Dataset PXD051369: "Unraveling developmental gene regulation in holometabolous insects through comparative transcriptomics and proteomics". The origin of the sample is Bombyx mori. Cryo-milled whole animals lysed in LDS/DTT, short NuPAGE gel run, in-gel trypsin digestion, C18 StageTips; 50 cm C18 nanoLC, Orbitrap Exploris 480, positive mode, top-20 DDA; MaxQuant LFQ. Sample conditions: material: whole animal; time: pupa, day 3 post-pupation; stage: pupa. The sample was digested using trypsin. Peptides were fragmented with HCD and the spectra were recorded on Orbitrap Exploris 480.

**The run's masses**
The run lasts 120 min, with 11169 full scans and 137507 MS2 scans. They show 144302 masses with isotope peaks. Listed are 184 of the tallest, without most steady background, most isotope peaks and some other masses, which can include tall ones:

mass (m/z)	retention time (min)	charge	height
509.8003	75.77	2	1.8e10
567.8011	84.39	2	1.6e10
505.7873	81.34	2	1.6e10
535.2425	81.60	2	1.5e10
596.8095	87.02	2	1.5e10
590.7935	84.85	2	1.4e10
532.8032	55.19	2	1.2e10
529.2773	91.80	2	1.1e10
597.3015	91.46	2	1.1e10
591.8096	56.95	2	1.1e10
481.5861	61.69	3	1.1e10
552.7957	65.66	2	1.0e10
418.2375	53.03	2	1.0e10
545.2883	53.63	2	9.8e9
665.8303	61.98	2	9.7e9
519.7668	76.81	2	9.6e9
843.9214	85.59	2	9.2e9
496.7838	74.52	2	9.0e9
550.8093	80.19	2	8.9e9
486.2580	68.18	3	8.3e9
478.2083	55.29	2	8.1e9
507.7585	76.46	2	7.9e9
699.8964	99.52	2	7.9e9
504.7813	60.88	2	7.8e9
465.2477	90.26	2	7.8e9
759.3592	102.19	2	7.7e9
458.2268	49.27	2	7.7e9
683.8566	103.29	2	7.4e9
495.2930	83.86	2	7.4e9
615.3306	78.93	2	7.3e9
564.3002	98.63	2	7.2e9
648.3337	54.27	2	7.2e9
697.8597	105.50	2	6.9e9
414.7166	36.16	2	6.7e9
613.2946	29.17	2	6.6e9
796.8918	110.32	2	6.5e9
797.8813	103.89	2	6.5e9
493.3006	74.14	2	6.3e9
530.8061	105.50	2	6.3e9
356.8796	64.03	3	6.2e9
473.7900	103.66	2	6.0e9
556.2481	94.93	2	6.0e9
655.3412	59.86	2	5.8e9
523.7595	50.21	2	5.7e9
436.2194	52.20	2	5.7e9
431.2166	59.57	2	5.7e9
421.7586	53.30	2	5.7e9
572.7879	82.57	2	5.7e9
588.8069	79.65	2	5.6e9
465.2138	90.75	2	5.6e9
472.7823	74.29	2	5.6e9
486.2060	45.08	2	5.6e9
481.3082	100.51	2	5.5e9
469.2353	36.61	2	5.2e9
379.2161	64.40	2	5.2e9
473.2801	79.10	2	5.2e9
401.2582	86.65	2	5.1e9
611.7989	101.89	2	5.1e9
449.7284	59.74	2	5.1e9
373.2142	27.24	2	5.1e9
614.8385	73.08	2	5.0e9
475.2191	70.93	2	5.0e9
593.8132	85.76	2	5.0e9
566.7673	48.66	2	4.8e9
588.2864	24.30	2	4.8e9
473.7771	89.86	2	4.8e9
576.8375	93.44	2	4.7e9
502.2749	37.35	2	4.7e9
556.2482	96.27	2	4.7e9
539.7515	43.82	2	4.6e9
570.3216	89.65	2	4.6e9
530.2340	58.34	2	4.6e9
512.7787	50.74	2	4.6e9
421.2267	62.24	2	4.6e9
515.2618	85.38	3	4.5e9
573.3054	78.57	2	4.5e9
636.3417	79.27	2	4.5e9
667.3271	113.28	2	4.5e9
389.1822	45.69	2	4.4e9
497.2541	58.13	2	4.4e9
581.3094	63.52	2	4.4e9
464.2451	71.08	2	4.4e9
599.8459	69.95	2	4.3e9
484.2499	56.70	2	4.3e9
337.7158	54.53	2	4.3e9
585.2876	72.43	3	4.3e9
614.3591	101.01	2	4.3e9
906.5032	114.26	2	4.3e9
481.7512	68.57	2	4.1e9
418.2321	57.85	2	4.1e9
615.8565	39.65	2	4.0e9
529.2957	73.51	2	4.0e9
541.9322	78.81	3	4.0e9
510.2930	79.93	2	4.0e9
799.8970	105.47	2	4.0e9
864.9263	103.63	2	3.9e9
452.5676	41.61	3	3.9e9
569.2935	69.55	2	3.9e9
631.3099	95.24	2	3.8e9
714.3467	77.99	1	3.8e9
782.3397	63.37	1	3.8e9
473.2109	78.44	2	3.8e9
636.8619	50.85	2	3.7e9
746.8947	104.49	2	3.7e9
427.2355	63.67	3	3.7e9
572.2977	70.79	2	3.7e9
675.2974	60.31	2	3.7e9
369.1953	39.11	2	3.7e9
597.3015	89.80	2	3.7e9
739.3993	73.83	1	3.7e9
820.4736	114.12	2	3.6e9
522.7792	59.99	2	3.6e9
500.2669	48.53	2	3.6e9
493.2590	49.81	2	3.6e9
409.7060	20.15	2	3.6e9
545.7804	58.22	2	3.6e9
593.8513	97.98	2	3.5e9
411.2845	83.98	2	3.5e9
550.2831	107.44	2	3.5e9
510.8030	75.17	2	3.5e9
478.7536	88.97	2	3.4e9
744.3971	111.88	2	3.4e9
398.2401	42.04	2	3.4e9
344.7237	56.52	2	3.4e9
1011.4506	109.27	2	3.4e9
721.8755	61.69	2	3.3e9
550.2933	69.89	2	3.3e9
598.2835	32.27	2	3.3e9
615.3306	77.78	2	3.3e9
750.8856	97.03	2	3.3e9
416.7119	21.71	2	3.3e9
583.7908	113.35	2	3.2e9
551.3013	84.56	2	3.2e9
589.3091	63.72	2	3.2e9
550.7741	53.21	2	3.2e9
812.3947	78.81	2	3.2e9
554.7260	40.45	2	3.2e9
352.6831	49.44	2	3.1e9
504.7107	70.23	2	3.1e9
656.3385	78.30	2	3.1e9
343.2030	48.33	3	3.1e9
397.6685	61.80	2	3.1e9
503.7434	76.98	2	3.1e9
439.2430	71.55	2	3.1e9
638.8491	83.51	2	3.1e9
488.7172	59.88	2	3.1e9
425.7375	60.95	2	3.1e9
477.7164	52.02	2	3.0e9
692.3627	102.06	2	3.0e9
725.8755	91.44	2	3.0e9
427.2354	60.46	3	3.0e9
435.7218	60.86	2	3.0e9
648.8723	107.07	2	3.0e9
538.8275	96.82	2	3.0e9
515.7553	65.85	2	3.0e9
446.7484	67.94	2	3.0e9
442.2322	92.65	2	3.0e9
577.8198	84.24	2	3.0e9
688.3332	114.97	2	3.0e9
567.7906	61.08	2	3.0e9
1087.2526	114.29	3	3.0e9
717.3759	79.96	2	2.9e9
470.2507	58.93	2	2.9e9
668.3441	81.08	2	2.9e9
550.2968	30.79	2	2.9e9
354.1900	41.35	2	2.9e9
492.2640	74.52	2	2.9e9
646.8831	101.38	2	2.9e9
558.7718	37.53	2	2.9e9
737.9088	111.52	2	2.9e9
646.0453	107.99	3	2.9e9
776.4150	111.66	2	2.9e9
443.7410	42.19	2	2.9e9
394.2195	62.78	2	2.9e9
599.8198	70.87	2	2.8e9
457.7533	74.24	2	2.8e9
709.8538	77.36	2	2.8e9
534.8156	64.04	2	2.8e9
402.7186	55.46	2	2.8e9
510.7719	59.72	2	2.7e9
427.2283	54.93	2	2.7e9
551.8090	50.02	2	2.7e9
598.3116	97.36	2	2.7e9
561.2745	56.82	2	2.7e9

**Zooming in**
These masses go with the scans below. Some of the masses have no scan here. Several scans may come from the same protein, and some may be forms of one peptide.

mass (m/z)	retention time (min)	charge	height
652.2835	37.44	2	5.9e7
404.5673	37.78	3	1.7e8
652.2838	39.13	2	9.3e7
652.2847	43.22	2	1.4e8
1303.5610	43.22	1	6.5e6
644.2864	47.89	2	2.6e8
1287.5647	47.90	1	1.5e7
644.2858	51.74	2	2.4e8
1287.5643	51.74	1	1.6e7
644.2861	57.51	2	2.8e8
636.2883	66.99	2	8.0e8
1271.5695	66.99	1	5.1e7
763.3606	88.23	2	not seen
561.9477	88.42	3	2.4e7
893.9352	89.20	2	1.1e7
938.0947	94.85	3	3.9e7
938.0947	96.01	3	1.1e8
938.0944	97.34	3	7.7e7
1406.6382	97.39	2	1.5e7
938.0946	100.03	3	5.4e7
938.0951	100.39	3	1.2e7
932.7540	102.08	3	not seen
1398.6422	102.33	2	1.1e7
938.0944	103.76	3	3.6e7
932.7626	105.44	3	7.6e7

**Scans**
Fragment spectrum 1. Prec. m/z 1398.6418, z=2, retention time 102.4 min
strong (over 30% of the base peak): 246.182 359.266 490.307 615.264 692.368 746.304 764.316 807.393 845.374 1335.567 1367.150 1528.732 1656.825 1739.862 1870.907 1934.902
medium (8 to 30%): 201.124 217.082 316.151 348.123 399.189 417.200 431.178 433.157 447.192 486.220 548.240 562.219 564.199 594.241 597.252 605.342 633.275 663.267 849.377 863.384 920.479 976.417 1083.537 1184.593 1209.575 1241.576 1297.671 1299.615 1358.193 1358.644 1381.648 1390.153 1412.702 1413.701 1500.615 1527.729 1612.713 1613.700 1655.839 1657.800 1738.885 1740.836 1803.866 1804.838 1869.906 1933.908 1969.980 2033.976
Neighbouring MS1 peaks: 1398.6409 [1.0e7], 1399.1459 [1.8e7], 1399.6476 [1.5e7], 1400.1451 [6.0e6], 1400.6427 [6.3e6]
Best candidate: TVDTSEMVMM[Oxidation]KDDLTYLDSDMLVK, 90% / TVDTSEMVM[Oxidation]MKDDLTYLDSDMLVK, 5%
Too few site-determining ions to place the modification firmly.
From: Sex-specific storage-protein 1 (SP1, P09179)
Identified fragments for the leading candidate: b2 at 201.12, internal DT at 217.08, y2 at 246.18, b3 at 316.15, internal SEM at 348.12, y3 at 359.27, b4-H2O at 399.19, b4 at 417.20, internal LDSD at 431.18, internal DTSE at 433.16, internal SEMV at 447.19, b5-H2O at 486.22, y4 at 490.31, b6-H2O at 615.26, b6 at 633.28, y6 at 692.37, b7-H2O at 746.30, b7 at 764.32, y7 at 807.39, b8-H2O at 845.37, b8 at 863.38, y8 at 920.48, b9-H2O at 976.42, y9 at 1083.54, y10 at 1184.59, y11 at 1297.67, y12 at 1412.70, y12 13C at 1413.70, y13 at 1527.73, y13 13C at 1528.73, y14 at 1655.84, y16-CH4SO at 1869.91, y16 at 1933.91, y16 13C at 1934.90

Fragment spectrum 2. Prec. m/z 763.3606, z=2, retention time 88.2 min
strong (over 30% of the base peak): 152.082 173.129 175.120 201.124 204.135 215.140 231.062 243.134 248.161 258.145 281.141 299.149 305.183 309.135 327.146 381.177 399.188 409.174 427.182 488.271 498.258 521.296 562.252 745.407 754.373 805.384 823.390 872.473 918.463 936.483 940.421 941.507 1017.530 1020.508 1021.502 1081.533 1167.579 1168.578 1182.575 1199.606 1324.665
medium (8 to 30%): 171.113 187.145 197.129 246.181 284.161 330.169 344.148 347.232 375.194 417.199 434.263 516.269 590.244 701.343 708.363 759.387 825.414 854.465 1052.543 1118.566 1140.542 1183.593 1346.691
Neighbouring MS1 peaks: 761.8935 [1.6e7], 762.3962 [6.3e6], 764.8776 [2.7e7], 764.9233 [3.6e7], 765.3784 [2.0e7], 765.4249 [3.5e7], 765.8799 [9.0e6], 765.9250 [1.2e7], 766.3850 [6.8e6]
Best candidate: DDLTYLD[Dehydrated]SDM[Oxidation]LVK, 70% / DDLT[Dehydrated]YLDSDM[Oxidation]LVK, 15%
Too few site-determining ions to place the modification firmly.
From: Sex-specific storage-protein 1 (SP1, P09179)
Identified fragments for the leading candidate: b2 at 231.06, y2 at 246.18, b3 at 344.15, b4-H2O at 427.18, b5-H2O at 590.24, y6 at 708.36, y7 at 805.38, y8-CH4SO at 854.47, y8 at 918.46, y9-CH4SO at 1017.53, y9 at 1081.53, y10 at 1182.58, y12-CH4SO at 1346.69

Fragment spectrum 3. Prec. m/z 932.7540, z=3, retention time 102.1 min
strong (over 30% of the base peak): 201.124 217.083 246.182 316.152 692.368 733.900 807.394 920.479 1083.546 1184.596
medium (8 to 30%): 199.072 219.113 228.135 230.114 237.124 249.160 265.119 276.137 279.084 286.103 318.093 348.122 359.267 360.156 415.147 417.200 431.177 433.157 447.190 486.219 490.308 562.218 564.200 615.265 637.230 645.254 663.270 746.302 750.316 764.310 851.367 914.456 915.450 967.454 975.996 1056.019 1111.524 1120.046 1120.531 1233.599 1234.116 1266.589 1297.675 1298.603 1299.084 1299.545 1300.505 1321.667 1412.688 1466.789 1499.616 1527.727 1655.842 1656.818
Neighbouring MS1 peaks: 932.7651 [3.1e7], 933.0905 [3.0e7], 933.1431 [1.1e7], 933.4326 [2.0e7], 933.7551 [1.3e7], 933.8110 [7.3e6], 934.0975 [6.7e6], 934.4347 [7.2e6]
Best candidate: TVDTSEMVM[Oxidation]MKDDLTYLDSDMLVK, 45% / TVDTSEMVMM[Oxidation]KDDLTYLDSDMLVK, 45%
Too few site-determining ions to place the modification firmly.
From: Sex-specific storage-protein 1 (SP1, P09179)
Identified fragments for the leading candidate: internal DT-H2O at 199.07, b2 at 201.12, internal DT at 217.08, internal TY-CO at 237.12, y2 at 246.18, internal TY at 265.12, internal M[Oxidation]M at 279.08, b3 at 316.15, internal DSD at 318.09, internal SEM at 348.12, y3 at 359.27, b4 at 417.20, internal LDSD at 431.18, internal DTSE at 433.16, internal SEMV at 447.19, b5-H2O at 486.22, y4 at 490.31, b6-H2O at 615.27, y6 at 692.37, b7-H2O at 746.30, b13(2+) at 750.32, b7 at 764.31, y7 at 807.39, y8 at 920.48, y16(2+) at 967.45, y9 at 1083.55, y10 at 1184.60, y11 at 1297.68, b13 at 1499.62, y13 at 1527.73, y14 at 1655.84

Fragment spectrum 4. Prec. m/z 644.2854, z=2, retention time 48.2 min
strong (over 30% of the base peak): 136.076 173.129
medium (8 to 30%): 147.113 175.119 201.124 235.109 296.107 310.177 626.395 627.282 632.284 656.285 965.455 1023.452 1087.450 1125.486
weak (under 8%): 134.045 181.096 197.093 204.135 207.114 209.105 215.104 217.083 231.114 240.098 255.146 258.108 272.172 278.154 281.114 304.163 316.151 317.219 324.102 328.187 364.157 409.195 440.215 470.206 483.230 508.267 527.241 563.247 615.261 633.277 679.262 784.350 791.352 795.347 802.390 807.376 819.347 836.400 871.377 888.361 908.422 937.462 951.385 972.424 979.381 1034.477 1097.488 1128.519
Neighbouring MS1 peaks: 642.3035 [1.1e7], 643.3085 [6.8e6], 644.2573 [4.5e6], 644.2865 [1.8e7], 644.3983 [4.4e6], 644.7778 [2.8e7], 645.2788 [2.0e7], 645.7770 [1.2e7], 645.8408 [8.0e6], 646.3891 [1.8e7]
Relative to scan 1, this peptide measures about 1508.71 Da lighter. The peaks in common include that scan's b2, b3 and b6.
Best candidate: TVDTSEM[Oxidation]VMMK, 99%
From: Sex-specific storage-protein 1 (SP1, P09179)
Identified fragments: y1 at 147.11, a2 at 173.13, b2 at 201.12, y2 at 278.15, b3 at 316.15, y3 at 409.20, y4 at 508.27, b6-H2O at 615.26, b6 at 633.28, y6 at 784.35, y7-CH4SO at 807.38, y7 at 871.38, y8-CH4SO at 908.42, y8 at 972.42, y9-CH4SO at 1023.45, y9 at 1087.45

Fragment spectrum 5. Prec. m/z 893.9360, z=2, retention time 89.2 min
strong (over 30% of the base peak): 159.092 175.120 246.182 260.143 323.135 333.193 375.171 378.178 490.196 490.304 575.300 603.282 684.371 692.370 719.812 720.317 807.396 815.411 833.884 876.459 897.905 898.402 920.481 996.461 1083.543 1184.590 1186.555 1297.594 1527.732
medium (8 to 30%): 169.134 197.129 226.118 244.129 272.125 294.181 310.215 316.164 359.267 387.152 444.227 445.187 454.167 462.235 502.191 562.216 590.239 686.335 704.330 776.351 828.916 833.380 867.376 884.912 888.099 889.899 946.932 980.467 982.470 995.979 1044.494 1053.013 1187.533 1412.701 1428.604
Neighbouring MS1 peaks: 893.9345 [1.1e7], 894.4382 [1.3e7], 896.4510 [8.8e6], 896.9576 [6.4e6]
Relative to scan 1, this peptide measures about 1009.41 Da lighter. Recurring here: that scan's y4, y6, y7, y8, y9, y10, y12 and y13.
Best candidate: MKDDLTYLDSDMLVK, 99%
From: Sex-specific storage-protein 1 (SP1, P09179)
Identified fragments: y2 at 246.18, b2 at 260.14, y3 at 359.27, b3 at 375.17, b4 at 490.20, y4 at 490.30, b5 at 603.28, y6 at 692.37, b6 at 704.33, y7 at 807.40, y8 at 920.48, b8 at 980.47, y9 at 1083.54, y10 at 1184.59, y12 at 1412.70, b12 at 1428.60, y13 at 1527.73

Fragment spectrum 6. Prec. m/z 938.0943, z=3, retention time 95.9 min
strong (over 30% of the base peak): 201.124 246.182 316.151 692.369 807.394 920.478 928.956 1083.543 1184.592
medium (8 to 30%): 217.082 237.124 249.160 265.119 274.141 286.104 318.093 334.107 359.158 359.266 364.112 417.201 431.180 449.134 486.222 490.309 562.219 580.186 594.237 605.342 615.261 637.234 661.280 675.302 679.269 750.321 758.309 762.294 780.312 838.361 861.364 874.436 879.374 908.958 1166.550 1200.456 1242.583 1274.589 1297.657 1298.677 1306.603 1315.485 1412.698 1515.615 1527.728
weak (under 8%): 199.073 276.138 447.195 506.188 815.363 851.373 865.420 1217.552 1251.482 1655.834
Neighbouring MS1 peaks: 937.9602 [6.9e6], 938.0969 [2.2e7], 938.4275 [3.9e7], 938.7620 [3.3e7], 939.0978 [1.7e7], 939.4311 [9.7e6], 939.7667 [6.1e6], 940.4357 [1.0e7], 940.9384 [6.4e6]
Compared with scan 1, this peptide measures about 15.99 Da heavier. Recurring here: scan 1's y7, y8, y9, y10, y11, y12, y13 and y14. Moved by the same mass: scan 1's b7 to 780.31, b8 to 879.37.
Best candidate: TVDTSEM[Oxidation]VMM[Oxidation]KDDLTYLDSDMLVK, 55% / TVDTSEM[Oxidation]VM[Oxidation]MKDDLTYLDSDMLVK, 40%
Too few site-determining ions to place the modification firmly.
From: Sex-specific storage-protein 1 (SP1, P09179)
Identified fragments for the leading candidate: internal DT-H2O at 199.07, b2 at 201.12, internal DT at 217.08, internal TY-CO at 237.12, y2 at 246.18, internal TY at 265.12, internal M[Oxidation]K at 276.14, b3 at 316.15, internal DSD at 318.09, internal SDM at 334.11, internal KDD at 359.16, y3 at 359.27, b4 at 417.20, internal LDSD at 431.18, internal SDML at 447.20, internal DSDM at 449.13, b5-H2O at 486.22, y4 at 490.31, y5 at 605.34, b6-H2O at 615.26, y6 at 692.37, b13(2+) at 758.31, b7-H2O at 762.29, b7 at 780.31, y7 at 807.39, b8-H2O at 861.36, b8 at 879.37, y8 at 920.48, y9 at 1083.54, y10 at 1184.59, y11 at 1297.66, y12 at 1412.70, b13 at 1515.62, y13 at 1527.73, y14 at 1655.83

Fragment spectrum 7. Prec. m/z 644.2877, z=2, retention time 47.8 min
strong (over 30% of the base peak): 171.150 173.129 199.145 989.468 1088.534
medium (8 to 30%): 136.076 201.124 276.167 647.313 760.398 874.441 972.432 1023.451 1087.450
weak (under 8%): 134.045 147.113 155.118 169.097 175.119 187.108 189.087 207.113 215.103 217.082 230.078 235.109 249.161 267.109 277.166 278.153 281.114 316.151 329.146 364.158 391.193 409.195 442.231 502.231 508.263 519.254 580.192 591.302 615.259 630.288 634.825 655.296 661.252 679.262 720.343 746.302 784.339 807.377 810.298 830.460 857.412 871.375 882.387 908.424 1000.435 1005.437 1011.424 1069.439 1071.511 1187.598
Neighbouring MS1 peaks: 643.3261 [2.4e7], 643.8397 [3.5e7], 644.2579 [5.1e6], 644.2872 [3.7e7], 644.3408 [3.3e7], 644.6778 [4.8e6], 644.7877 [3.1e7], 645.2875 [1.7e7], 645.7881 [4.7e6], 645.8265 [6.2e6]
Same precursor as scan 4 and at about the same time. Recurring here: that scan's b3, y1, y2, y3, y4, y6, y7 and y9.
Best candidate: TVDTSEM[Oxidation]VMMK, 99%
From: Sex-specific storage-protein 1 (SP1, P09179)
Identified fragments: y1 at 147.11, a2 at 173.13, b2 at 201.12, y2 at 278.15, b3 at 316.15, y3 at 409.20, y4 at 508.26, y5-CH4SO at 591.30, b6-H2O at 615.26, y5 at 655.30, y6-CH4SO at 720.34, y6 at 784.34, y7-CH4SO at 807.38, y7 at 871.38, y8-CH4SO at 908.42, y9-CH4SO at 1023.45, y9-H2O at 1069.44, y9 at 1087.45

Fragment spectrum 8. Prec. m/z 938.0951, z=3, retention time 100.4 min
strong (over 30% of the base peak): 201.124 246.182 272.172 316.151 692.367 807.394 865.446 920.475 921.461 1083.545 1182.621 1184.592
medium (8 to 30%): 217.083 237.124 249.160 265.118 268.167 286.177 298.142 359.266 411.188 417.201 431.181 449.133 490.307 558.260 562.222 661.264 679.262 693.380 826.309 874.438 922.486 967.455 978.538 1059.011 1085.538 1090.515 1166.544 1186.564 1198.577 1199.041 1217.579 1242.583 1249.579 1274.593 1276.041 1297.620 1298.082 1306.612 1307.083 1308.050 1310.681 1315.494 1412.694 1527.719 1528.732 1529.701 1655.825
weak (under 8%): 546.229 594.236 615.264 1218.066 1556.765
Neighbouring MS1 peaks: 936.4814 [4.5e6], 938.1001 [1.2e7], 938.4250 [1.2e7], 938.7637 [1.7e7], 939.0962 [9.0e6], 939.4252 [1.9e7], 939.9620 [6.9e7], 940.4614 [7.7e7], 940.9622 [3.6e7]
Best candidate: TVDTSEM[Oxidation]VM[Oxidation]MKDDLTYLDSDMLVK, 50% / TVDTSEM[Oxidation]VMM[Oxidation]KDDLTYLDSDMLVK, 45%
Too few site-determining ions to place the modification firmly.
From: Sex-specific storage-protein 1 (SP1, P09179)
Identified fragments for the leading candidate: b2 at 201.12, internal DT at 217.08, internal TY-CO at 237.12, y2 at 246.18, internal TY at 265.12, b3-H2O at 298.14, b3 at 316.15, y3 at 359.27, b4 at 417.20, internal LDSD at 431.18, internal DSDM at 449.13, y4 at 490.31, b6-H2O at 615.26, y6 at 692.37, y7 at 807.39, y8 at 920.48, y16(2+) at 967.46, y9 at 1083.55, y18(2+) at 1090.52, y10 at 1184.59, y12 at 1412.69, y13 at 1527.72, y13 13C at 1528.73, y14 at 1655.83

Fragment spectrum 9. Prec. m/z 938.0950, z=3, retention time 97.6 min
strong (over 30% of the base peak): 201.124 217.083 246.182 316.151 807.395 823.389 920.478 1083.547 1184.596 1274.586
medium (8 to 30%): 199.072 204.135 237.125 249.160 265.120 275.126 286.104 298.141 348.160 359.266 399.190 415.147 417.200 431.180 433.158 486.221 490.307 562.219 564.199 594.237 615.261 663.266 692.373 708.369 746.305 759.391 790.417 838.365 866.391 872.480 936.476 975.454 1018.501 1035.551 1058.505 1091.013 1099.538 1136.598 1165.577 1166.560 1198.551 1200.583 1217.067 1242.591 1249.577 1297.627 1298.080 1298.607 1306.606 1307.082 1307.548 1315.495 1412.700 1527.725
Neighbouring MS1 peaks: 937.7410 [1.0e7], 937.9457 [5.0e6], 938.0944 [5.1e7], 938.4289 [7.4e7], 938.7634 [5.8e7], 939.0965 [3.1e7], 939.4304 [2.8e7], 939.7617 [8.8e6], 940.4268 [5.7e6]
Against scan 1, the neutral mass is about 15.99 Da heavier. Recurring here: that scan's y4, y6, y7, y8, y9, y10, y12 and y13.
Best candidate: TVDTSEMVM[Oxidation]M[Oxidation]KDDLTYLDSDMLVK, 98%
From: Sex-specific storage-protein 1 (SP1, P09179)
Identified fragments: internal DT-H2O at 199.07, b2 at 201.12, internal DT at 217.08, internal TY-CO at 237.13, y2 at 246.18, internal TY at 265.12, b3-H2O at 298.14, b3 at 316.15, y3 at 359.27, b4-H2O at 399.19, b4 at 417.20, internal LDSD at 431.18, internal DTSE at 433.16, b5-H2O at 486.22, y4 at 490.31, b6-H2O at 615.26, y6 at 692.37, b7-H2O at 746.31, y7 at 807.40, y8 at 920.48, y16(2+) at 975.45, y9 at 1083.55, y10 at 1184.60, y20(2+) at 1198.55, y22-NH3(2+) at 1298.08, y12 at 1412.70, y13 at 1527.73

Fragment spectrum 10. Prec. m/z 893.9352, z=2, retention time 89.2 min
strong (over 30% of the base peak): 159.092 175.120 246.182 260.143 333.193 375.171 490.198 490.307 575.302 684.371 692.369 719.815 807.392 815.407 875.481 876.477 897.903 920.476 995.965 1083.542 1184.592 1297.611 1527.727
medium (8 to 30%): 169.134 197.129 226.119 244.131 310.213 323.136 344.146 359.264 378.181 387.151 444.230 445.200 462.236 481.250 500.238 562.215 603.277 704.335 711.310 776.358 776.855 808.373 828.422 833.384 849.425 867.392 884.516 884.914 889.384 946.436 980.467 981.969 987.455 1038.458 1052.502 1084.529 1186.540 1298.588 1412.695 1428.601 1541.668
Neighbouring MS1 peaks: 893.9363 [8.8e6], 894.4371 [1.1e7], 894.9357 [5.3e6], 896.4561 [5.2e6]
Same precursor as scan 5 and at about the same time. Shared peaks include that scan's y4, y6, y7, y8, y9, y10, y12 and y13.
Best candidate: MKDDLTYLDSDMLVK, 99%
From: Sex-specific storage-protein 1 (SP1, P09179)
Identified fragments: y2 at 246.18, b2 at 260.14, internal DDL at 344.15, y3 at 359.26, b3 at 375.17, b4 at 490.20, y4 at 490.31, b5 at 603.28, y6 at 692.37, b6 at 704.34, y7 at 807.39, y14(2+) at 828.42, b7 at 867.39, y8 at 920.48, b8 at 980.47, y9 at 1083.54, y10 at 1184.59, y12 at 1412.70, b12 at 1428.60, y13 at 1527.73, b13 at 1541.67

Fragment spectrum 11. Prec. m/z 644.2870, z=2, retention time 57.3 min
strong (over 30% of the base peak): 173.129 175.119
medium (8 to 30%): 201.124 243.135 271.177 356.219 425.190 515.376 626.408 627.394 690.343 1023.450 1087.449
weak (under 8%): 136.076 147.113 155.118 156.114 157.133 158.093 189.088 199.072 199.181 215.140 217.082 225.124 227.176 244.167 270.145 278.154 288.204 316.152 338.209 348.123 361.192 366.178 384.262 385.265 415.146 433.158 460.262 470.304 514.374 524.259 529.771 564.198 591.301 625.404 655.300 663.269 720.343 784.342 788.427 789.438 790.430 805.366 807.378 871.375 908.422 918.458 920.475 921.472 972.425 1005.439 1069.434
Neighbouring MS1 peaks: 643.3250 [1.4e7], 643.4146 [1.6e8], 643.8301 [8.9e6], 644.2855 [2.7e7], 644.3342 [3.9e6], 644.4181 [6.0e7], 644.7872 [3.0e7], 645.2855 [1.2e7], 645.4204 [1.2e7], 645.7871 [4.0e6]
Same precursor as scan 7, but 9 min later. A modification may sit on another residue here, which would move the fragments between the two sites. Shared peaks include scan 7's b2, b3, y1, y2, y5, y6, y7 and y9.
Best candidate: TVDTSEMVM[Oxidation]MK, 95% / TVDTSEMVMM[Oxidation]K, 5%
Too few site-determining ions to place the modification firmly.
From: Sex-specific storage-protein 1 (SP1, P09179)
Identified fragments for the leading candidate: y1 at 147.11, a2 at 173.13, internal TS at 189.09, internal DT-H2O at 199.07, b2 at 201.12, internal DT at 217.08, y2 at 278.15, b3 at 316.15, internal SEM at 348.12, y3-CH4SO at 361.19, y3 at 425.19, internal DTSE at 433.16, y4-CH4SO at 460.26, y4 at 524.26, y5-CH4SO at 591.30, y5 at 655.30, y6-CH4SO at 720.34, y6 at 784.34, y7-CH4SO at 807.38, y7 at 871.38, y8-CH4SO at 908.42, y8 at 972.43, y9-CH4SO at 1023.45, y9-H2O at 1069.43, y9 at 1087.45

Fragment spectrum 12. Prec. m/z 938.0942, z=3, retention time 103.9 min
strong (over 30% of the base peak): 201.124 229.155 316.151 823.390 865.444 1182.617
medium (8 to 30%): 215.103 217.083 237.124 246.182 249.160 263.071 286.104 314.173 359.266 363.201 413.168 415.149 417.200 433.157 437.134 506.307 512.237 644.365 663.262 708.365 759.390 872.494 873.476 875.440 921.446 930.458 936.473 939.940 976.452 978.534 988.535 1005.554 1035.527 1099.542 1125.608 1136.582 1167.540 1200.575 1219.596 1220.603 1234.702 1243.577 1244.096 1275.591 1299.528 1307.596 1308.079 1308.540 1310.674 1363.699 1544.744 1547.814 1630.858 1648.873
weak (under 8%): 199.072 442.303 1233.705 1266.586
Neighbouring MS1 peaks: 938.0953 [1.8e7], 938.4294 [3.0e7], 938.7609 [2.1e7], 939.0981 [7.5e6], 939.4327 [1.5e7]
Best candidate: TVDTSEMVMM[Oxidation]KDDLTYLDSDM[Oxidation]LVK, 30% / TVDTSEM[Oxidation]VMMKDDLTYLDSDM[Oxidation]LVK, 30% / TVDTSEMVM[Oxidation]MKDDLTYLDSDM[Oxidation]LVK, 30%
Too few site-determining ions to place the modification firmly.
From: Sex-specific storage-protein 1 (SP1, P09179)
Identified fragments for the leading candidate: b2 at 201.12, y2-NH3 at 229.16, y2 at 246.18, b3 at 316.15, y3 at 359.27, b4 at 417.20, internal DTSE at 433.16, y4-CH4SO at 442.30, y4 at 506.31, y6-CH4SO at 644.37, y6 at 708.37, y7-CH4SO at 759.39, y7 at 823.39, y8 at 936.47, y9 at 1099.54, y10-CH4SO at 1136.58, y10 at 1200.58

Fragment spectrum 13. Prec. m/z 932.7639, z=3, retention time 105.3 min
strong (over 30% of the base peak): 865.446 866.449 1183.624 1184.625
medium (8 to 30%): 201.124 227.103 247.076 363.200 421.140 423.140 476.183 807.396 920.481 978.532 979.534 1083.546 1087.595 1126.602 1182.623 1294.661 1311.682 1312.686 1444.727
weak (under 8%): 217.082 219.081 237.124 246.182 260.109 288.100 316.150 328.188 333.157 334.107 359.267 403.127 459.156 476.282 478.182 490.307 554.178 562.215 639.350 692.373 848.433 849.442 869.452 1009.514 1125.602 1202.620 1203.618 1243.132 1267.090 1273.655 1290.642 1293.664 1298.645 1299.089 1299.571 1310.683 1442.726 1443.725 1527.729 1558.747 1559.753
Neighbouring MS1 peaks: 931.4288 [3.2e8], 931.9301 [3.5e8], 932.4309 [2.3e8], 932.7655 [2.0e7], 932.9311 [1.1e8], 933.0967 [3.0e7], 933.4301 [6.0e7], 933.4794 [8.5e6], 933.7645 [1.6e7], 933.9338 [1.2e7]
Best candidate: TVDTSEM[Oxidation]VMMKDDLTYLDSDMLVK, 35% / TVDTSEMVM[Oxidation]MKDDLTYLDSDMLVK, 30% / TVDTSEMVMM[Oxidation]KDDLTYLDSDMLVK, 25%
Too few site-determining ions to place the modification firmly.
From: Sex-specific storage-protein 1 (SP1, P09179)
Identified fragments for the leading candidate: b2 at 201.12, y2 at 246.18, b3 at 316.15, y3 at 359.27, y4 at 490.31, y6 at 692.37, y7 at 807.40, y8 at 920.48, y9 at 1083.55, y13 at 1527.73
Probable co-eluting peptide: SSMDMQGFIPEYLSTR, charge 2, m/z 931.43; its peaks: y3 at 363.20, b4 at 421.14, y4 at 476.28, y5 at 639.35, y7 at 865.45, y8 at 978.53, y9 at 1125.60, y10 at 1182.62, y11 at 1310.68

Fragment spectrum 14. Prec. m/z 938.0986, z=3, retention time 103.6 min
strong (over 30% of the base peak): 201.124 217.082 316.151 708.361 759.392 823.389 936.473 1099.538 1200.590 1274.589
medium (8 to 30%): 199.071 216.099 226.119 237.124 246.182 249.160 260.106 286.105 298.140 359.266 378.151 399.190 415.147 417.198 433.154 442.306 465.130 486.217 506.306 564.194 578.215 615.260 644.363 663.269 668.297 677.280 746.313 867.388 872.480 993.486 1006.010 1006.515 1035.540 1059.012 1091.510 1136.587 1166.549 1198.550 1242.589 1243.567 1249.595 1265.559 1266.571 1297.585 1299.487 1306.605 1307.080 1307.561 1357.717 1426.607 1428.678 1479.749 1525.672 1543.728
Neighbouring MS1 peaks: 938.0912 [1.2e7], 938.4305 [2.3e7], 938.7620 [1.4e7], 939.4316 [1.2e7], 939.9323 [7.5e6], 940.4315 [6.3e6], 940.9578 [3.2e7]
Best candidate: TVDTSEMVM[Oxidation]MKDDLTYLDSDM[Oxidation]LVK, 45% / TVDTSEMVMM[Oxidation]KDDLTYLDSDM[Oxidation]LVK, 35% / TVDTSEM[Oxidation]VMMKDDLTYLDSDM[Oxidation]LVK, 20%
Too few site-determining ions to place the modification firmly.
From: Sex-specific storage-protein 1 (SP1, P09179)
Identified fragments for the leading candidate: internal DT-H2O at 199.07, b2 at 201.12, internal DT at 217.08, y2 at 246.18, b3-H2O at 298.14, b3 at 316.15, y3 at 359.27, internal MVM[Oxidation] at 378.15, b4-H2O at 399.19, b4 at 417.20, y4-CH4SO at 442.31, internal DSDM[Oxidation] at 465.13, b5-H2O at 486.22, y4 at 506.31, b6-H2O at 615.26, y6-CH4SO at 644.36, y6 at 708.36, y7-CH4SO at 759.39, y7 at 823.39, y8-CH4SO at 872.48, y8 at 936.47, y9-CH4SO at 1035.54, y9 at 1099.54, y10-CH4SO at 1136.59, y20-CH4SO(2+) at 1166.55, y20(2+) at 1198.55, y10 at 1200.59, y22-H2O(2+) at 1297.59, y13 at 1543.73

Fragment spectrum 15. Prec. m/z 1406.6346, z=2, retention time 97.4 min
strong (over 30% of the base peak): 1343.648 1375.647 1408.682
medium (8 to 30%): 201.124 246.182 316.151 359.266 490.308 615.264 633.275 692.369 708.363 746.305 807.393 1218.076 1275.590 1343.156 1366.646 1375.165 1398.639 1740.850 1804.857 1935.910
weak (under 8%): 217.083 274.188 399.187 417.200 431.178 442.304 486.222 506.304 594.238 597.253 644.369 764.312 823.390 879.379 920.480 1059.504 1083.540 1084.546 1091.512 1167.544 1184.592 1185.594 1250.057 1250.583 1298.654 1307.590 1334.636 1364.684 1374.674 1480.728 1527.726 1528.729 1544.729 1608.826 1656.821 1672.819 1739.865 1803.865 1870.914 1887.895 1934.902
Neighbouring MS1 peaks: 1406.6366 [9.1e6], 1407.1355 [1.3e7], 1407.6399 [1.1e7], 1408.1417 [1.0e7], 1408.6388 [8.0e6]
The same neutral mass as scan 9, in a different charge state and at about the same time. The peaks in common include scan 9's y3, y4, y6, y7, y8, y9, y10 and y13.
Best candidate: TVDTSEMVM[Oxidation]M[Oxidation]KDDLTYLDSDMLVK, 90% / TVDTSEM[Oxidation]VM[Oxidation]MKDDLTYLDSDMLVK, 5% / TVDTSEM[Oxidation]VMM[Oxidation]KDDLTYLDSDMLVK, 5%
Too few site-determining ions to place the modification firmly.
From: Sex-specific storage-protein 1 (SP1, P09179)
Identified fragments for the leading candidate: b2 at 201.12, y2 at 246.18, b3 at 316.15, y3 at 359.27, b4-H2O at 399.19, b4 at 417.20, internal LDSD at 431.18, b5-H2O at 486.22, y4 at 490.31, b6-H2O at 615.26, b6 at 633.28, y6 at 692.37, b7-H2O at 746.31, b7 at 764.31, y7 at 807.39, y8 at 920.48, y9 at 1083.54, y9 13C at 1084.55, y10 at 1184.59, y10 13C at 1185.59, y13 at 1527.73, y13 13C at 1528.73

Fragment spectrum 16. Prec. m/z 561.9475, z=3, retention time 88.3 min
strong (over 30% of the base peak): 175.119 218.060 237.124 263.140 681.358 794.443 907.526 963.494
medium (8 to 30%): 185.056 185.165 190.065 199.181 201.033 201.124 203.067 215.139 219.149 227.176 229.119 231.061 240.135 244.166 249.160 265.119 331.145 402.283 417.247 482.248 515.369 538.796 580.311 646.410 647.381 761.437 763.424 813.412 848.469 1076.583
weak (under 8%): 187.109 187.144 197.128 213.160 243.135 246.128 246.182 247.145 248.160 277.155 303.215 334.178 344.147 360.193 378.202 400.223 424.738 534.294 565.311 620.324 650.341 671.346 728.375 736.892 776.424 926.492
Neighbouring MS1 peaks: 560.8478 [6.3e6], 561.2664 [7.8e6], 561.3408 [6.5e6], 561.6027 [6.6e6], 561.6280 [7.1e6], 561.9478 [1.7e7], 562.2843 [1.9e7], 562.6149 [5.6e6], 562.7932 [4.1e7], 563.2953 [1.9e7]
Best candidate: DDLTYLDSDMLVKR, 99%
From: Sex-specific storage-protein 1 (SP1, P09179)
Identified fragments: y1 at 175.12, a2 at 203.07, b2 at 231.06, y2 at 303.22, b3 at 344.15, internal LTY-H2O at 360.19, internal LTY at 378.20, y3 at 402.28, y7(2+) at 424.74, y8(2+) at 482.25, y4 at 515.37, y9(2+) at 538.80, y10(2+) at 620.32, y5 at 646.41, y6 at 761.44, y7 at 848.47, y8 at 963.49, y9 at 1076.58

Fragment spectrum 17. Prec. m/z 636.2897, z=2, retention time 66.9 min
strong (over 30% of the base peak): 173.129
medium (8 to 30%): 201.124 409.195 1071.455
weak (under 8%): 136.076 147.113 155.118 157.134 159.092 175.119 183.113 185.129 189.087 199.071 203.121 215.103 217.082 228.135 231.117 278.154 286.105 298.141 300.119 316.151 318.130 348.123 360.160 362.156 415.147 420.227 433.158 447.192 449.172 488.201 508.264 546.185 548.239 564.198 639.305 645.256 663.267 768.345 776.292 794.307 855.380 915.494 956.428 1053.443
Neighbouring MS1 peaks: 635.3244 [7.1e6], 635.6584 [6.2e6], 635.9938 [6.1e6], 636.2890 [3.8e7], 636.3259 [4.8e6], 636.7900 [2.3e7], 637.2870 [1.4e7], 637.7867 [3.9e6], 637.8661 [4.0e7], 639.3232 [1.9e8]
Against scan 4, the neutral mass is about 15.99 Da lighter. Shared peaks include scan 4's b2, b3, y1, y2, y3 and y4. Moved by the same mass: that scan's y6 to 768.35, y7 to 855.38, y8 to 956.43, y9 to 1071.46.
Best candidate: TVDTSEMVMMK, 99%
From: Sex-specific storage-protein 1 (SP1, P09179)
Identified fragments: y1 at 147.11, a2 at 173.13, b2-H2O at 183.11, internal TS at 189.09, internal DT-H2O at 199.07, b2 at 201.12, internal MV-CO at 203.12, internal VD at 215.10, internal DT at 217.08, internal MV at 231.12, y2 at 278.15, b3-H2O at 298.14, internal TSE-H2O at 300.12, b3 at 316.15, internal TSE at 318.13, internal SEM at 348.12, internal EMV at 360.16, internal MVM at 362.16, y3 at 409.20, internal DTSE at 433.16, internal SEMV at 447.19, internal TSEM at 449.17, y4 at 508.26, y5 at 639.31, y6 at 768.35, y7 at 855.38, y8 at 956.43, y9-H2O at 1053.44, y9 at 1071.46

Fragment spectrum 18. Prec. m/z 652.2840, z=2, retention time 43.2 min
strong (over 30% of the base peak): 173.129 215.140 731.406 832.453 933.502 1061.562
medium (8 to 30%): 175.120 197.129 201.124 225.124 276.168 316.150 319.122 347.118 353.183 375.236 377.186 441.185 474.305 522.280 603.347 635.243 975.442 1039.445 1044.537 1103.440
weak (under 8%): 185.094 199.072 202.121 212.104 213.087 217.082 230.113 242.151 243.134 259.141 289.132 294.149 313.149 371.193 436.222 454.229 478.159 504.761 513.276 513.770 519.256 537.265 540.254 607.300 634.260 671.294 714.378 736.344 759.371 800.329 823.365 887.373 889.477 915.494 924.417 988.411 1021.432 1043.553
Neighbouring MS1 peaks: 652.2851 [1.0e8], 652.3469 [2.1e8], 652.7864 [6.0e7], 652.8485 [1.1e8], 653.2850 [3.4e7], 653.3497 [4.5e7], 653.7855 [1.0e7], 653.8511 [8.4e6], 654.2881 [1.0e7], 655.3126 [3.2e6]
Compared with scan 7, the neutral mass is about 15.99 Da heavier. The peaks in common include that scan's b2 and b3. Shifted by that mass: that scan's y2 to 294.15, y5 to 671.29, y6 to 800.33, y7 to 887.37, y9 to 1103.44.
Best candidate: TVDTSEMVM[Oxidation]M[Oxidation]K, 99%
From: Sex-specific storage-protein 1 (SP1, P09179)
Identified fragments: a2 at 173.13, b2 at 201.12, y2 at 294.15, b3 at 316.15, y3-CH4SO at 377.19, y3 at 441.19, y4 at 540.25, y5-CH4SO at 607.30, y5 at 671.29, y6 at 800.33, y7-CH4SO at 823.37, y7 at 887.37, y8-CH4SO at 924.42, y8 at 988.41, y9-CH4SO at 1039.45, y9 at 1103.44
Probable co-eluting peptide: EIQTTQEVVTR, charge 2, m/z 652.35; its peaks: y1 at 175.12, b2 at 243.13, y2 at 276.17, b3 at 371.19, y3 at 375.24, y4 at 474.31, y5 at 603.35, y6 at 731.41, y7 at 832.45, y8 at 933.50, y9 at 1061.56

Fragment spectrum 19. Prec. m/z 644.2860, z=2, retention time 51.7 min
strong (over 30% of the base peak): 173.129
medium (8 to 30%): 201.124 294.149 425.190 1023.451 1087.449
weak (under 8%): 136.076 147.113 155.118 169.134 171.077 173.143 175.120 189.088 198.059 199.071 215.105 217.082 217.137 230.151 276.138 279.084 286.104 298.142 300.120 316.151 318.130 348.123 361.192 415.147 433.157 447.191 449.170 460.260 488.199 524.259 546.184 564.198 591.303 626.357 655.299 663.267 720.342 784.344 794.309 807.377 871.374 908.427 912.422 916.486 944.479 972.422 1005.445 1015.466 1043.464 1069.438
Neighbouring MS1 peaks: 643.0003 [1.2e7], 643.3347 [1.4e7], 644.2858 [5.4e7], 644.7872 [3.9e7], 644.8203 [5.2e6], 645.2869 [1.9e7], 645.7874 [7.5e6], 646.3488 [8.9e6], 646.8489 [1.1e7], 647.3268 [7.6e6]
The same precursor as scan 4, but 3 min later. A modification may sit on another residue here, which would move the fragments between the two sites. The peaks in common include scan 4's b2, b3, y1, y6, y7, y8 and y9.
Best candidate: TVDTSEMVMM[Oxidation]K, 98%
From: Sex-specific storage-protein 1 (SP1, P09179)
Identified fragments: y1 at 147.11, internal TS-H2O at 171.08, a2 at 173.13, internal TS at 189.09, internal DT-H2O at 199.07, b2 at 201.12, internal VD at 215.11, internal DT at 217.08, y2-CH4SO at 230.15, y2-H2O at 276.14, internal MM[Oxidation] at 279.08, y2 at 294.15, b3-H2O at 298.14, internal TSE-H2O at 300.12, b3 at 316.15, internal TSE at 318.13, internal SEM at 348.12, y3-CH4SO at 361.19, y3 at 425.19, internal DTSE at 433.16, internal SEMV at 447.19, internal TSEM at 449.17, y4-CH4SO at 460.26, y4 at 524.26, y5-CH4SO at 591.30, y5 at 655.30, y6-CH4SO at 720.34, y6 at 784.34, y7-CH4SO at 807.38, y7 at 871.37, y8-CH4SO at 908.43, y8 at 972.42, y9-CH4SO at 1023.45, y9-H2O at 1069.44, y9 at 1087.45

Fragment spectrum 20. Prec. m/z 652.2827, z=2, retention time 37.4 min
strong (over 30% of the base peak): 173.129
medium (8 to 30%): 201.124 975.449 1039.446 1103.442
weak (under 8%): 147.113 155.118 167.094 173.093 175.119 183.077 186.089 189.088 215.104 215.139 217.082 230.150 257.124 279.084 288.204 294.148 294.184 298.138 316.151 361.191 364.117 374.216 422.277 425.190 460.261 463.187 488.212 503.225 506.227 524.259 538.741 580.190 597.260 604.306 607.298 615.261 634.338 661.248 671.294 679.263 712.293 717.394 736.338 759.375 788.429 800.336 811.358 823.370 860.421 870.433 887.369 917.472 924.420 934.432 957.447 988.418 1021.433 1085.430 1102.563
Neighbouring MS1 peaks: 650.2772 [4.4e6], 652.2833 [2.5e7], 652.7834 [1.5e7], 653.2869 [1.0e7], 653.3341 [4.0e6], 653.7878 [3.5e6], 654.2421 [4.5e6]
The same precursor as scan 18, but 6 min earlier. A modification may sit on another residue here, which would move the fragments between the two sites. Recurring here: scan 18's b2, b3, y2, y5, y6, y7, y8 and y9.
Best candidate: TVDTSEM[Oxidation]VMM[Oxidation]K, 95%
From: Sex-specific storage-protein 1 (SP1, P09179)
Identified fragments: y1 at 147.11, a2 at 173.13, internal TS at 189.09, b2 at 201.12, internal VD at 215.10, internal DT at 217.08, y2-CH4SO at 230.15, internal MM[Oxidation] at 279.08, y2 at 294.15, b3-H2O at 298.14, b3 at 316.15, y3-CH4SO at 361.19, internal SEM[Oxidation] at 364.12, y3 at 425.19, y4-CH4SO at 460.26, internal SEM[Oxidation]V at 463.19, y4 at 524.26, y5-CH4SO at 607.30, b6-H2O at 615.26, y5 at 671.29, y6-CH4SO at 736.34, y6 at 800.34, y7-CH4SO at 823.37, y7 at 887.37, y8-CH4SO at 924.42, y8 at 988.42, y9-CH4SO at 1039.45, y9-H2O at 1085.43, y9 at 1103.44

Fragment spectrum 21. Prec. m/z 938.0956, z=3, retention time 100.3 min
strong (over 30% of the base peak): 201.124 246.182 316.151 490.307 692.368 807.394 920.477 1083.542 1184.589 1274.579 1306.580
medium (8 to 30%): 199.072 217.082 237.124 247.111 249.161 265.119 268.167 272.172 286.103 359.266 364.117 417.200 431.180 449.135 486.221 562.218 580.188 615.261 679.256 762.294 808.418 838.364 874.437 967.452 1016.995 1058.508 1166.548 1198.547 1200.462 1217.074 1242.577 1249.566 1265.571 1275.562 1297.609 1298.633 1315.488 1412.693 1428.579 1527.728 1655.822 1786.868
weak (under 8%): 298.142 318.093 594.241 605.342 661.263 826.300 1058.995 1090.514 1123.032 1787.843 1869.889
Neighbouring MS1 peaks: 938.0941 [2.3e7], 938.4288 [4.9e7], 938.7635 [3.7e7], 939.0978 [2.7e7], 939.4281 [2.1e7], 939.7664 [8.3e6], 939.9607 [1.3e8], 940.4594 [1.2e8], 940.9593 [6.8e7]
The same precursor as scan 9, but 3 min later. A modification may sit on another residue here, which would move the fragments between the two sites. Shared peaks include that scan's y6, y7, y8, y9, y10, y12, y13 and y20(2+).
Best candidate: TVDTSEM[Oxidation]VM[Oxidation]MKDDLTYLDSDMLVK, 80% / TVDTSEM[Oxidation]VMM[Oxidation]KDDLTYLDSDMLVK, 20%
Too few site-determining ions to place the modification firmly.
From: Sex-specific storage-protein 1 (SP1, P09179)
Identified fragments for the leading candidate: internal DT-H2O at 199.07, b2 at 201.12, internal DT at 217.08, internal TY-CO at 237.12, y2 at 246.18, internal M[Oxidation]V at 247.11, internal TY at 265.12, b3-H2O at 298.14, b3 at 316.15, internal DSD at 318.09, y3 at 359.27, internal SEM[Oxidation] at 364.12, b4 at 417.20, internal LDSD at 431.18, internal DSDM at 449.14, b5-H2O at 486.22, y4 at 490.31, b6-H2O at 615.26, y6 at 692.37, b7-H2O at 762.29, y7 at 807.39, y8 at 920.48, y16(2+) at 967.45, y17(2+) at 1017.00, y18-CH4SO(2+) at 1058.51, y9 at 1083.54, y18(2+) at 1090.51, y20-CH4SO(2+) at 1166.55, y10 at 1184.59, y20(2+) at 1198.55, y22-CH4SO(2+) at 1274.58, y22(2+) at 1306.58, y12 at 1412.69, y13 at 1527.73, y14 at 1655.82, y15 at 1786.87

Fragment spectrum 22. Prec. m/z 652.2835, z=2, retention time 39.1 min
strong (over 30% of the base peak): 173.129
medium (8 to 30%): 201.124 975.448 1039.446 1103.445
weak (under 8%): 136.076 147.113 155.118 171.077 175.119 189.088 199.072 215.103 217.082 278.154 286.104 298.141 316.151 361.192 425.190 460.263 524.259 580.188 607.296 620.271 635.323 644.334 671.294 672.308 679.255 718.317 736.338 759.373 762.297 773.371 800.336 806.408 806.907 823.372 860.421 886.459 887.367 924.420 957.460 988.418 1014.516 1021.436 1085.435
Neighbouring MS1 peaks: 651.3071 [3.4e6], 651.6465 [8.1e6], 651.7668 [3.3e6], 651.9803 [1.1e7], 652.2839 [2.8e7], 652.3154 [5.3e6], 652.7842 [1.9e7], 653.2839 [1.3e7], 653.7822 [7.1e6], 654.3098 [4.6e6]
The same precursor as scan 18, but 4 min earlier. A modification may sit on another residue here, which would move the fragments between the two sites. The peaks in common include that scan's b2, b3, y5, y6, y7, y8 and y9.
Best candidate: TVDTSEM[Oxidation]VM[Oxidation]MK, 95% / TVDTSEM[Oxidation]VMM[Oxidation]K, 5%
Too few site-determining ions to place the modification firmly.
From: Sex-specific storage-protein 1 (SP1, P09179)
Identified fragments for the leading candidate: y1 at 147.11, internal TS-H2O at 171.08, a2 at 173.13, internal TS at 189.09, internal DT-H2O at 199.07, b2 at 201.12, internal VD at 215.10, internal DT at 217.08, y2 at 278.15, b3-H2O at 298.14, b3 at 316.15, y3-CH4SO at 361.19, y3 at 425.19, y4-CH4SO at 460.26, y4 at 524.26, y5-CH4SO at 607.30, y5 at 671.29, y6-CH4SO at 736.34, b7-H2O at 762.30, y6 at 800.34, y7-CH4SO at 823.37, y7 at 887.37, y8-CH4SO at 924.42, y8 at 988.42, y9-CH4SO at 1039.45, y9-H2O at 1085.44, y9 at 1103.45

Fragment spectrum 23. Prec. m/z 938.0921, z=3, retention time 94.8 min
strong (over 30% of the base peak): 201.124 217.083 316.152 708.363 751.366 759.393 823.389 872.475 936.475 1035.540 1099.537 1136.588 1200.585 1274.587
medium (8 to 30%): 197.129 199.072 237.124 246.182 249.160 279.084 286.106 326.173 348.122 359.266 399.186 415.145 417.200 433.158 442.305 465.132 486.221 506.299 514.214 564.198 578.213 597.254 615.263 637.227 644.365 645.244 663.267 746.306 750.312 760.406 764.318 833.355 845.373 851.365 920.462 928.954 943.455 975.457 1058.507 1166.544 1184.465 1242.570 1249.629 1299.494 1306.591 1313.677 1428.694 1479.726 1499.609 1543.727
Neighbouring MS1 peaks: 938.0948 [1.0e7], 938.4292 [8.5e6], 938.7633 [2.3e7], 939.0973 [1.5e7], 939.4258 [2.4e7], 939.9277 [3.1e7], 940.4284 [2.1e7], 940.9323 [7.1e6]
Same neutral mass as scan 15, at another charge, but 3 min earlier. A modification may sit on another residue here, which would move the fragments between the two sites. Recurring here: scan 15's b2, b3, b4, b7, y2 and y3.
Best candidate: TVDTSEMVMM[Oxidation]KDDLTYLDSDM[Oxidation]LVK, 50% / TVDTSEMVM[Oxidation]MKDDLTYLDSDM[Oxidation]LVK, 45%
Too few site-determining ions to place the modification firmly.
From: Sex-specific storage-protein 1 (SP1, P09179)
Identified fragments for the leading candidate: internal DT-H2O at 199.07, b2 at 201.12, internal DT at 217.08, y2 at 246.18, internal MM[Oxidation] at 279.08, b3 at 316.15, internal SEM at 348.12, y3 at 359.27, b4-H2O at 399.19, b4 at 417.20, internal DTSE at 433.16, y4-CH4SO at 442.31, internal DSDM[Oxidation] at 465.13, b5-H2O at 486.22, y4 at 506.30, b6-H2O at 615.26, y6-CH4SO at 644.37, y6 at 708.36, b7-H2O at 746.31, b13(2+) at 750.31, y7-CH4SO at 759.39, b7 at 764.32, y7 at 823.39, b8-H2O at 845.37, y8-CH4SO at 872.48, y8 at 936.48, y16-CH4SO(2+) at 943.46, y16(2+) at 975.46, y9-CH4SO at 1035.54, y9 at 1099.54, y10-CH4SO at 1136.59, y10 at 1200.59, y22-CH4SO(2+) at 1274.59, y22(2+) at 1306.59, y11 at 1313.68, y12 at 1428.69, y13-CH4SO at 1479.73, b13 at 1499.61, y13 at 1543.73

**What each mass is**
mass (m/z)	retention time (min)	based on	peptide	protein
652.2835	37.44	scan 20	TVDTSEM[Oxidation]VMM[Oxidation]K	SP1
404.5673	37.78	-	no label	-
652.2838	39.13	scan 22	TVDTSEM[Oxidation]VM[Oxidation]MK (site uncertain)	SP1
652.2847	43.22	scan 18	TVDTSEMVM[Oxidation]M[Oxidation]K	SP1
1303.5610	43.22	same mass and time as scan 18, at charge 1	TVDTSEMVM[Oxidation]M[Oxidation]K	SP1
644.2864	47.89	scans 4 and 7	TVDTSEM[Oxidation]VMMK	SP1
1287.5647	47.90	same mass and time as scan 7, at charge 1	TVDTSEM[Oxidation]VMMK	SP1
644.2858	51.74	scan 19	TVDTSEMVMM[Oxidation]K	SP1
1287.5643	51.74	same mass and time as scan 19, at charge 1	TVDTSEMVMM[Oxidation]K	SP1
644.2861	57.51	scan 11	TVDTSEMVM[Oxidation]MK (site uncertain)	SP1
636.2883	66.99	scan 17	TVDTSEMVMMK	SP1
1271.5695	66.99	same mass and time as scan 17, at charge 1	TVDTSEMVMMK	SP1
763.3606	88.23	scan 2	DDLTYLD[Dehydrated]SDM[Oxidation]LVK (site uncertain)	SP1
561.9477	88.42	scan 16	DDLTYLDSDMLVKR	SP1
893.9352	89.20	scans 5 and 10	MKDDLTYLDSDMLVK	SP1
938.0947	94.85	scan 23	TVDTSEMVMM[Oxidation]KDDLTYLDSDM[Oxidation]LVK (site uncertain)	SP1
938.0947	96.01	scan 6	TVDTSEM[Oxidation]VMM[Oxidation]KDDLTYLDSDMLVK (site uncertain)	SP1
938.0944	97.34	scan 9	TVDTSEMVM[Oxidation]M[Oxidation]KDDLTYLDSDMLVK	SP1
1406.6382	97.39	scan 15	TVDTSEMVM[Oxidation]M[Oxidation]KDDLTYLDSDMLVK (site uncertain)	SP1
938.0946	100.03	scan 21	TVDTSEM[Oxidation]VM[Oxidation]MKDDLTYLDSDMLVK (site uncertain)	SP1
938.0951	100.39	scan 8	TVDTSEM[Oxidation]VM[Oxidation]MKDDLTYLDSDMLVK (site uncertain)	SP1
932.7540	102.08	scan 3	TVDTSEMVM[Oxidation]MKDDLTYLDSDMLVK (site uncertain)	SP1
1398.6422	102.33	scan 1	TVDTSEMVMM[Oxidation]KDDLTYLDSDMLVK (site uncertain)	SP1
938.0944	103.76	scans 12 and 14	TVDTSEMVM[Oxidation]MKDDLTYLDSDM[Oxidation]LVK (site uncertain)	SP1
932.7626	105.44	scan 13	TVDTSEM[Oxidation]VMMKDDLTYLDSDMLVK (site uncertain)	SP1

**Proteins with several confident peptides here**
- Scans 1, 2, 3, 4, 5, 6, 7, 8, 9, 10, 11, 12, 13, 14, 15, 16, 17, 18, 19, 20, 21, 22 and 23: 5 peptides of Sex-specific storage-protein 1 (SP1, P09179). These scans cover residues 710-734 of its 747 residues.